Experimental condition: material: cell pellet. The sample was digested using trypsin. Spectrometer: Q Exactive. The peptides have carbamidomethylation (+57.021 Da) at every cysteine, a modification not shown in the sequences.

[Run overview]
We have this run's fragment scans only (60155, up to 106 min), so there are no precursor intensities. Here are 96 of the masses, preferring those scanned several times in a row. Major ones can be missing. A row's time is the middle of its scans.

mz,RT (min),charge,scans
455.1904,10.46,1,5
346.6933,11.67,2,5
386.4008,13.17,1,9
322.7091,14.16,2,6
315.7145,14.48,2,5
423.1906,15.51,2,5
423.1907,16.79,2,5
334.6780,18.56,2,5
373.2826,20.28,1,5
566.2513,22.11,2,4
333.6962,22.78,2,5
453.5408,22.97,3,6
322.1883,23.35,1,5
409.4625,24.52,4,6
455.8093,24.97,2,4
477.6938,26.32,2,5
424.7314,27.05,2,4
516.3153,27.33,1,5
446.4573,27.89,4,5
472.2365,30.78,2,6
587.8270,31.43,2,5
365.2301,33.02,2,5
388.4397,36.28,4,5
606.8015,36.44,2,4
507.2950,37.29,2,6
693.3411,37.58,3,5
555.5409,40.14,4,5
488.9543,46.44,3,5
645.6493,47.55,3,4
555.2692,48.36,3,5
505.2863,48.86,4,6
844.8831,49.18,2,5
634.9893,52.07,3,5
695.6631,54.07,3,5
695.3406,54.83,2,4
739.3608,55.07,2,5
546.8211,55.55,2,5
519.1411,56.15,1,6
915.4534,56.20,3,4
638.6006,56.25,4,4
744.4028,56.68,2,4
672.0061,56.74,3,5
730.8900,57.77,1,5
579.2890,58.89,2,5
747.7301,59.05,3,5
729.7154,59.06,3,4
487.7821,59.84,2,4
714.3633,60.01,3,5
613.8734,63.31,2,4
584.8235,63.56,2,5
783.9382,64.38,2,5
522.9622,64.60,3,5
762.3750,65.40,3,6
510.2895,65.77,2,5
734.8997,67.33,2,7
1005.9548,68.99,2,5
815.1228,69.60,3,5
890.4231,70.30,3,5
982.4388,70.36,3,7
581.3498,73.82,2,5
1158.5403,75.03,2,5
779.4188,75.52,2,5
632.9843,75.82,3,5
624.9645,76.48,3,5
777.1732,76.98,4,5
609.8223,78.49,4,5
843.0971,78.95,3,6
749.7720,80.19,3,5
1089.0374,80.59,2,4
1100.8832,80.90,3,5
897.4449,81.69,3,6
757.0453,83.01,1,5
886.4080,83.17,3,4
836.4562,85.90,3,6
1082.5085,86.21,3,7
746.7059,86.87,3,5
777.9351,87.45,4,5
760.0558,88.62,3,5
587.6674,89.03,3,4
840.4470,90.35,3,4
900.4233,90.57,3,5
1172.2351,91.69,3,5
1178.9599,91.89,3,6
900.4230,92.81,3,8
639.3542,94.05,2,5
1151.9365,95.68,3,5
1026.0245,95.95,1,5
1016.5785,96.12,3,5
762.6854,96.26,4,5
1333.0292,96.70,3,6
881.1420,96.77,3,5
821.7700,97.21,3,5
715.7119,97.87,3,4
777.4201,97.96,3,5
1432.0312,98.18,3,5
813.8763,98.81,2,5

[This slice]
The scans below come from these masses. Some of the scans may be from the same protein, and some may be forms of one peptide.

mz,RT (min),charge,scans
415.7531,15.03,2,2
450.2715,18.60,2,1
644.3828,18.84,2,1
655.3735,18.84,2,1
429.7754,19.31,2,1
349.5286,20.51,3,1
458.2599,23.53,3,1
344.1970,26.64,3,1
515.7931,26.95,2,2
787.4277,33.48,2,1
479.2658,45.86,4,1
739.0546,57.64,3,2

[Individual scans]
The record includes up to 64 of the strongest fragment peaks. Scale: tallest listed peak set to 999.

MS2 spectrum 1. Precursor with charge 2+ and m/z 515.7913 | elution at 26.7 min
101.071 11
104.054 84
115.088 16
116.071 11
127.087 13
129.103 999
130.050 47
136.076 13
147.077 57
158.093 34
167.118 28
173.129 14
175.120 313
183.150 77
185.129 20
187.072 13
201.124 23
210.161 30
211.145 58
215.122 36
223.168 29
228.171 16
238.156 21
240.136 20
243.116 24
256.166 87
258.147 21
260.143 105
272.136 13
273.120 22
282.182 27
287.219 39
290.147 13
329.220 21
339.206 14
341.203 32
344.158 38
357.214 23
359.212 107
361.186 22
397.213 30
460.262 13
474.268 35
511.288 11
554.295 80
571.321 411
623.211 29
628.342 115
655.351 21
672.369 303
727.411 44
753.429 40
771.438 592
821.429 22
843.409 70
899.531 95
Peptide matches:
#1 MKVTPLADR (99%)
Source protein: Co-chaperonin GroES (groS, A0A0B7H2J8, Treponema phagedenis)
Peak labels: imm. M = 104.05; y1-17 = 158.09; internal-VT-28 = 173.13; y1 = 175.12; internal-PL-28 = 183.15; internal-LA = 185.13; internal-AD = 187.07; internal-VT = 201.12; internal-PL = 211.15; internal-KV = 228.17; b2-17 = 243.12; b2 = 260.14; y2-18 = 272.14; y2-17 = 273.12; internal-PLA = 282.18; y2 = 290.15; internal-KVT = 329.22; b3-18 = 341.20; y3-17 = 344.16; b3 = 359.21; y3 = 361.19; b4 = 460.26; y4 = 474.27; y5-17 = 554.30; y5 = 571.32; y6 = 672.37; y7-18 = 753.43; y7 = 771.44; y8 = 899.53

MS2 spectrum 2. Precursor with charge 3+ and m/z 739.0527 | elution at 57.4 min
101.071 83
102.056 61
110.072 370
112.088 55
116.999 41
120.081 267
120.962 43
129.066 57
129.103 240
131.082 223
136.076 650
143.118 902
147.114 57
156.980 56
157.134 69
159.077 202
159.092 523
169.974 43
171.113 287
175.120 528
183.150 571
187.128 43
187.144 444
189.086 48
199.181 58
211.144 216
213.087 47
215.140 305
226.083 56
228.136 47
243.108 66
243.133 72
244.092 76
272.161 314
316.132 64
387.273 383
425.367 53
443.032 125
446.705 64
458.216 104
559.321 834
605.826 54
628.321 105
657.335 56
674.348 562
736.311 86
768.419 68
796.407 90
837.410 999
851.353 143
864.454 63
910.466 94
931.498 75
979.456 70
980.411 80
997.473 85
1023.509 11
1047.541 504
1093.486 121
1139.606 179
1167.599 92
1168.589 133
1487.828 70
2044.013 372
Peptide matches: not identified

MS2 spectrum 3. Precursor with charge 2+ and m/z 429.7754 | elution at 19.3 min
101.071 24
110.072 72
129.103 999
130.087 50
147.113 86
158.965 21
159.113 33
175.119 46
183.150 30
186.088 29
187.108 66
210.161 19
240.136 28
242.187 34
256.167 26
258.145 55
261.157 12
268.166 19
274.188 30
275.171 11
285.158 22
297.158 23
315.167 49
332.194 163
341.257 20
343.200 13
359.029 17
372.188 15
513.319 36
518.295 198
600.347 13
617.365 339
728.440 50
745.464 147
Peptide matches:
#1 IKVSVGQK (99%)
Source protein: Co-chaperonin GroES (groS, A0A0B7H2J8, Treponema phagedenis)
Peak labels: imm. Q = 101.07; y1-18 = 129.10; y1-17 = 130.09; y1 = 147.11; internal-VS-28 = 159.11; internal-GQ = 186.09; internal-VS = 187.11; b2 = 242.19; y2-17 = 258.15; y2 = 275.17; internal-VGQ = 285.16; y3-17 = 315.17; y3 = 332.19; b3 = 341.26; internal-VSVG = 343.20; internal-SVGQ = 372.19; y5 = 518.30; y6-17 = 600.35; y6 = 617.37; y7-17 = 728.44; y7 = 745.46

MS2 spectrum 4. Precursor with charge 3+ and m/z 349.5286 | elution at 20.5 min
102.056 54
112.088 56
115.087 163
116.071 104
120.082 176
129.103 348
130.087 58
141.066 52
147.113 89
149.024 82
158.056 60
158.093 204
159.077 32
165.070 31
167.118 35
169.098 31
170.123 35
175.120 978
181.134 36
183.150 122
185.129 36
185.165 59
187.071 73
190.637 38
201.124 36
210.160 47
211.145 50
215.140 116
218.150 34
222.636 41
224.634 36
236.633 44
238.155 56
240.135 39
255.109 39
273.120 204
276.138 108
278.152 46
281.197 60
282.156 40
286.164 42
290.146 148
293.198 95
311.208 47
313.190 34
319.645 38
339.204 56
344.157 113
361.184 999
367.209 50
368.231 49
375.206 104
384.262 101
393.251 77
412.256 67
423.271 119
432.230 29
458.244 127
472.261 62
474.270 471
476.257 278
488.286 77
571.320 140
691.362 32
Against scan 1, this peptide measures about 16.00 Da heavier. The peaks in common include that scan's y1, y2, y3, y4 and y5. Shifted by that mass: scan 1's b2 to 276.14, b3 to 375.21, b4 to 476.26.
Peptide matches:
#1 M(ox)KVTPLADR (99%)
Source protein: Co-chaperonin GroES (groS, A0A0B7H2J8, Treponema phagedenis)
Peak labels: imm. R-17 = 112.09; y1-17 = 158.09; internal-AD-28 = 159.08; y1 = 175.12; internal-PL-28 = 183.15; internal-LA = 185.13; internal-AD = 187.07; internal-VT = 201.12; internal-PL = 211.15; y2-17 = 273.12; b2 = 276.14; b5-18^2+ = 278.15; y5^2+ = 286.16; y2 = 290.15; b3-64 = 311.21; y3-17 = 344.16; y3 = 361.18; b3 = 375.21; b4-64 = 412.26; b4-18 = 458.24; y4 = 474.27; b4 = 476.26; y5 = 571.32

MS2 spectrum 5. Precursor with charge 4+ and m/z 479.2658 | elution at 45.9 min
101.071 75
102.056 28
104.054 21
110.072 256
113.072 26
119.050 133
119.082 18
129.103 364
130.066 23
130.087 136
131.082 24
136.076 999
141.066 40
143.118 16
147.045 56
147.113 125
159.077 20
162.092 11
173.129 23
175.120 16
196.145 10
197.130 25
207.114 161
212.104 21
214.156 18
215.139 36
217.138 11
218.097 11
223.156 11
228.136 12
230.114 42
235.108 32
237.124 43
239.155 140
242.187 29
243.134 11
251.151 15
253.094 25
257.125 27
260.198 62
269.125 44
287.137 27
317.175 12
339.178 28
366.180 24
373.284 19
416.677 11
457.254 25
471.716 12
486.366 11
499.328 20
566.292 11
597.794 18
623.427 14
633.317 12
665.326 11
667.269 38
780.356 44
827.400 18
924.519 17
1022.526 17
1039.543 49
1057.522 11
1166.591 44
Peptide matches:
#1 YAGTQIKIDGEDHLILK (99%)
Source protein: Co-chaperonin GroES (groS, A0A0B7H2J8, Treponema phagedenis)
Peak labels: imm. Q = 101.07; imm. E = 102.06; imm. H = 110.07; y1-18 = 129.10; y1-17 = 130.09; internal-GT-28 = 131.08; imm. Y = 136.08; internal-GT-18 = 141.07; y1 = 147.11; internal-GT = 159.08; a2 = 207.11; internal-TQ-18 = 212.10; internal-HL-28 = 223.16; internal-TQ = 230.11; b2 = 235.11; y2-18 = 242.19; internal-HL = 251.15; internal-DH = 253.09; y2 = 260.20; internal-GTQ-18 = 269.13; internal-GTQ = 287.14; internal-DHL = 366.18; y3 = 373.28; y4 = 486.37; y5 = 623.43; y8 = 924.52; y9-17 = 1022.53; y9 = 1039.54

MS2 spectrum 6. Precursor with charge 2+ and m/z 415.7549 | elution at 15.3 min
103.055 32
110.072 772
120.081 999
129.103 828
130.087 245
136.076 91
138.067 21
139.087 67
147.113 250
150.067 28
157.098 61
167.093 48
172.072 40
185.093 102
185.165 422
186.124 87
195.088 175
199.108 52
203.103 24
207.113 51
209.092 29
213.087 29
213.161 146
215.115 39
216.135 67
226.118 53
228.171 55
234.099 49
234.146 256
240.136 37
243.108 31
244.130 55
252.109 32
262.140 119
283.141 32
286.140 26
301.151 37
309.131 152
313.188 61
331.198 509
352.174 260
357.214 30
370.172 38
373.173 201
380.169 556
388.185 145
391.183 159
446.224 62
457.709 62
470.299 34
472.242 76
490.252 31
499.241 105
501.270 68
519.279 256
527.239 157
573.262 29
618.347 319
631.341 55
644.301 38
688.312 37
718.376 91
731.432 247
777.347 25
Peptide matches:
#1 VLVKEDK (99%)
Source protein: Co-chaperonin GroES (groS, A0A0B7H2J8, Treponema phagedenis)
Peak labels: y1-18 = 129.10; y1-17 = 130.09; y1 = 147.11; a2 = 185.17; b2 = 213.16; y2-18 = 244.13; y2 = 262.14; y6-18^2+ = 357.21; y3-18 = 373.17; y3 = 391.18; internal-LVKE = 470.30; internal-VKED = 472.24; y4-18 = 501.27; y4 = 519.28; y5 = 618.35; y6 = 731.43
Looks chimeric with: HGGGAFSGKDPSK (3+), giving b2 = 195.09; y2 = 234.15; b3 = 252.11; b4 = 309.13; y3 = 331.20; b5 = 380.17; y4 = 446.22; b6 = 527.24; y6 = 631.34; y7 = 718.38

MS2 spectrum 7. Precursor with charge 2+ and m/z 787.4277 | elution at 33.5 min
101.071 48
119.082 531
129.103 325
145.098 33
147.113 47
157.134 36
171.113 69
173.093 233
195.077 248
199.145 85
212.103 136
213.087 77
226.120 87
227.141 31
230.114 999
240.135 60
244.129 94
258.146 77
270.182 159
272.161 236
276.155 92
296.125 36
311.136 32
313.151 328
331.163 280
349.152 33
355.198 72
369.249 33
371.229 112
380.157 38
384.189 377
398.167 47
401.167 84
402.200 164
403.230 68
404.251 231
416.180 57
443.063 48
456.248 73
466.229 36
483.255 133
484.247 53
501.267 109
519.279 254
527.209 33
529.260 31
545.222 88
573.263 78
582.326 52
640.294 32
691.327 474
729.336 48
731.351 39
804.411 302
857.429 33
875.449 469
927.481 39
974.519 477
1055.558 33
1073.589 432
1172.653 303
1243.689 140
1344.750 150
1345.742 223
Peptide matches:
#1 TQTAVVVAIGDDKEK (99%)
Source protein: Co-chaperonin GroES (groS, A0A0B7H2J8, Treponema phagedenis)
Peak labels: imm. Q = 101.07; y1-18 = 129.10; internal-TA-28 = 145.10; y1 = 147.11; internal-AV = 171.11; internal-TA = 173.09; internal-VV = 199.15; b2-18 = 212.10; b2-17 = 213.09; b2 = 230.11; internal-DK = 244.13; y2-18 = 258.15; internal-AVV = 270.18; internal-TAV = 272.16; y2 = 276.16; b3-18 = 313.15; b3 = 331.16; internal-AVVV = 369.25; internal-TAVV = 371.23; b4-18 = 384.19; internal-IGDD = 401.17; b4 = 402.20; y3 = 404.25; internal-GDDK = 416.18; b5-18 = 483.26; b5 = 501.27; y4 = 519.28; b6-18 = 582.33; y6 = 691.33; y7 = 804.41; y8-18 = 857.43; y8 = 875.45; y9 = 974.52; y10 = 1073.59; y11 = 1172.65; y12 = 1243.69; y13 = 1344.75; y13 13C = 1345.74

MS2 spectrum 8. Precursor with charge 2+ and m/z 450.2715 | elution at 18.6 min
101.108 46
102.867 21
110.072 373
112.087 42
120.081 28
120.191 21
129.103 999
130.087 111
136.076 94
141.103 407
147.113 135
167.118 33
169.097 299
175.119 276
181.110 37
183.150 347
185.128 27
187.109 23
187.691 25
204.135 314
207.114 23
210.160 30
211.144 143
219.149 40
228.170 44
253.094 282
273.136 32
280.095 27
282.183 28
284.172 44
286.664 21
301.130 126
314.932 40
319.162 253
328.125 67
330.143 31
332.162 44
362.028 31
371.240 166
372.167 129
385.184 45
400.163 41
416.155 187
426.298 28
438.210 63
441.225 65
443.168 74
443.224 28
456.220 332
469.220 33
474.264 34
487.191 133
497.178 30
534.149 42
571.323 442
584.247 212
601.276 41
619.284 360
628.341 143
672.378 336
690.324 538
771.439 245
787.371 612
Against scan 1, the neutral mass is about 131.04 Da lighter. The peaks in common include scan 1's y1, y4, y5, y6 and y7. Shifted by that mass: that scan's b3 to 228.17 (b2 here).
Peptide matches:
#1 KVTPLADR (99%)
Source protein: Co-chaperonin GroES (groS, A0A0B7H2J8, Treponema phagedenis)
Peak labels: a1 = 101.11; imm. R-17 = 112.09; y1 = 175.12; b2-18 = 210.16; b2-17 = 211.14; b2 = 228.17; y4 = 474.26; y5 = 571.32; y6 = 672.38; y7 = 771.44
Looks chimeric with: LPAYHDGK (2+), giving y1 = 147.11; y2 = 204.14; b3 = 282.18; y3 = 319.16; y4 = 456.22; y5 = 619.28; y6 = 690.32; y7 = 787.37

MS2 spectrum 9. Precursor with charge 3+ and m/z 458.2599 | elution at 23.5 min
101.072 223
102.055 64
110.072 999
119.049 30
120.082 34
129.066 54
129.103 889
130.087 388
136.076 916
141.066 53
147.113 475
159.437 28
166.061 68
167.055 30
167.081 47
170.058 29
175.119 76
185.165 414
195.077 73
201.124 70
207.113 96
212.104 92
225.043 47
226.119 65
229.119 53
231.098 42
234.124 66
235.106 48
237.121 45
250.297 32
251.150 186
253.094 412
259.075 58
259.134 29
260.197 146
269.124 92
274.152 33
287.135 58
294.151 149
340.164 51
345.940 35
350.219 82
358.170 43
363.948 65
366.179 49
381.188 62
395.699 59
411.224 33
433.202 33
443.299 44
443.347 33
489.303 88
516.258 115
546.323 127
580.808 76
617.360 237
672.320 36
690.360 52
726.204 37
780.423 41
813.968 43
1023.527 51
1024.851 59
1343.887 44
Peptide matches:
#1 VLHDKYAGTQIK (95%)
Source protein: Co-chaperonin GroES (groS, A0A0B7H2J8, Treponema phagedenis)
Peak labels: imm. Q = 101.07; imm. H = 110.07; internal-AG = 129.07; y1-18 = 129.10; y1-17 = 130.09; imm. Y = 136.08; y1 = 147.11; a2 = 185.17; internal-YA-28 = 207.11; internal-YA = 235.11; internal-LH = 251.15; internal-HD = 253.09; y2 = 260.20; internal-GTQ-18 = 269.12; internal-GTQ = 287.14; b3 = 350.22; internal-AGTQ = 358.17; internal-LHD = 366.18; internal-HDK = 381.19; y4 = 489.30; y5 = 546.32; y10^2+ = 580.81; y6 = 617.36; y7 = 780.42

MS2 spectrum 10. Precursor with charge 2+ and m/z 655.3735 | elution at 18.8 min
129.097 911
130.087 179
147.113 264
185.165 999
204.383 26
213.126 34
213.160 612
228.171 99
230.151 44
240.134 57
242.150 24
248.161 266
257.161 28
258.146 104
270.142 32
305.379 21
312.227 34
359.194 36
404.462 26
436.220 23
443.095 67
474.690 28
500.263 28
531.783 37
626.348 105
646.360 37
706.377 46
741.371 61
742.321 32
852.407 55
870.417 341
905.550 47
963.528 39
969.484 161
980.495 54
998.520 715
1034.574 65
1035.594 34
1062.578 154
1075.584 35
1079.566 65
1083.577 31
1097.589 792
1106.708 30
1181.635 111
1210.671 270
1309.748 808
Relative to scan 6, the neutral mass is about 479.24 Da heavier. The peaks in common include that scan's b2 and y1. Moved by the same mass: that scan's y2 to 741.37 (y6 here), y3 to 870.42 (y7 here), y4 to 998.52 (y8 here), y5 to 1097.59 (y9 here), y6 to 1210.67 (y10 here).
Peptide matches:
#1 VLVKEDKVETK, carrying a sodium ion in place of a proton (+21.982 Da) at an undetermined site (90%)
Source protein: Co-chaperonin GroES (groS, A0A0B7H2J8, Treponema phagedenis)
Peak labels: y1-17 = 130.09; y1 = 147.11; a2 = 185.17; b2 = 213.16; internal-VK = 228.17; y2-18 = 230.15; internal-KE-18 = 240.13; y2 = 248.16; internal-KE = 258.15; b3 = 312.23; y5 = 626.35; parent-18^2+ = 646.36; y6 = 741.37; y7-18 = 852.41; y7 = 870.42; y8-18 = 980.50; y8 = 998.52; b9 = 1062.58; y9-18 = 1079.57; y9 = 1097.59; y10 = 1210.67

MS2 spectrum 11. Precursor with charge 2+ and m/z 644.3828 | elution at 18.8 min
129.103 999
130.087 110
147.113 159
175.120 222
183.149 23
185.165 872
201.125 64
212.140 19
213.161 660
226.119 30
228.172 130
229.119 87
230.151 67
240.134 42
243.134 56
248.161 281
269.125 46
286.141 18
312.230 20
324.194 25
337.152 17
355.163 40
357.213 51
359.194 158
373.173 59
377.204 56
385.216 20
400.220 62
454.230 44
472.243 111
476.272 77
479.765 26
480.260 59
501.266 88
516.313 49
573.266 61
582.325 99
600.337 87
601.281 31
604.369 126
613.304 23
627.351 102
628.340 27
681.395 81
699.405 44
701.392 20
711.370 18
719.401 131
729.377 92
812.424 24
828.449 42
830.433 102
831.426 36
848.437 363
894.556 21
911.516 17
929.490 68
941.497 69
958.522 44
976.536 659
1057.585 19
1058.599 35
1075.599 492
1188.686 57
Against scan 10, this peptide measures about 21.98 Da lighter. Recurring here: that scan's b2, b3, y1 and y2. Moved by the same mass: scan 10's y5 to 604.37, y6 to 719.40, y7 to 848.44, y8 to 976.54, y9 to 1075.60.
Peptide matches:
#1 VLVKEDKVETK (99%)
Source protein: Co-chaperonin GroES (groS, A0A0B7H2J8, Treponema phagedenis)
Peak labels: y1-18 = 129.10; y1-17 = 130.09; y1 = 147.11; a2 = 185.17; internal-VE-28 = 201.13; b2 = 213.16; internal-VK = 228.17; internal-VE = 229.12; y2-18 = 230.15; y2 = 248.16; b3 = 312.23; internal-KED-18 = 355.16; internal-VKE = 357.21; y3-18 = 359.19; internal-KED = 373.17; y3 = 377.20; internal-VKED = 472.24; y4 = 476.27; y8-18^2+ = 479.77; y8-17^2+ = 480.26; internal-KEDK = 501.27; y5 = 604.37; y6-18 = 701.39; y6 = 719.40; y7-18 = 830.43; y7 = 848.44; y8-18 = 958.52; y8 = 976.54; y9-18 = 1057.59; y9 = 1075.60; y10 = 1188.69

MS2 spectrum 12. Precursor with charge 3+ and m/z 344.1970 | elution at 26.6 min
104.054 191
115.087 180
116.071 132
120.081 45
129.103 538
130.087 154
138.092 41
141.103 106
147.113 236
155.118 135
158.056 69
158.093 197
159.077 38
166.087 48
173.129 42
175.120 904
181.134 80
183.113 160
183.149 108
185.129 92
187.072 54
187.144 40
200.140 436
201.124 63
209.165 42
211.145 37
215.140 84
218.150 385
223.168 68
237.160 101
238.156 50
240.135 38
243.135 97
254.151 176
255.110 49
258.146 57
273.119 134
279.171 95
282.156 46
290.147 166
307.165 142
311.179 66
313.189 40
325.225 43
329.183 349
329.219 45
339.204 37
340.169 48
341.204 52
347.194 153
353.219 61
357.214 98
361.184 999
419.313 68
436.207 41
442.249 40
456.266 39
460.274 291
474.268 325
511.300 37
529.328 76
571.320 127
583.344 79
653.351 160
The same neutral mass as scan 1, in a different charge state and at about the same time. The peaks in common include that scan's y1, y2, y3, y4 and y5.
Peptide matches:
#1 MKVTPLADR (99%)
Source protein: Co-chaperonin GroES (groS, A0A0B7H2J8, Treponema phagedenis)
Peak labels: imm. M = 104.05; y1-17 = 158.09; y1 = 175.12; y2-17 = 273.12; y2 = 290.15; internal-KVT = 329.22; b3-18 = 341.20; y3 = 361.18; b4-18 = 442.25; y4 = 474.27; y5 = 571.32

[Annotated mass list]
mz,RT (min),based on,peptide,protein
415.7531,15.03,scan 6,VLVKEDK,groS
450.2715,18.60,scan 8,KVTPLADR,groS
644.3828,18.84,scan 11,VLVKEDKVETK,groS
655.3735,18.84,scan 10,"VLVKEDKVETK, carrying a sodium ion in place of a proton (+21.982 Da) at an undetermined site",groS
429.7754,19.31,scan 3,IKVSVGQK,groS
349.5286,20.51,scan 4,M(ox)KVTPLADR,groS
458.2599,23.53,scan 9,VLHDKYAGTQIK,groS
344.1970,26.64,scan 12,MKVTPLADR,groS
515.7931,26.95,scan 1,MKVTPLADR,groS
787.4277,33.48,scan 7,TQTAVVVAIGDDKEK,groS
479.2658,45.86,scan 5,YAGTQIKIDGEDHLILK,groS
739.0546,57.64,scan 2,unassigned,-

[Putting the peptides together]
- Scans 1, 3, 4, 5, 6, 7, 8, 9, 10, 11 and 12: 8 peptides of Co-chaperonin GroES (groS, A0A0B7H2J8, Treponema phagedenis). These scans cover residues 1-20 and 35-79 of its 88 residues.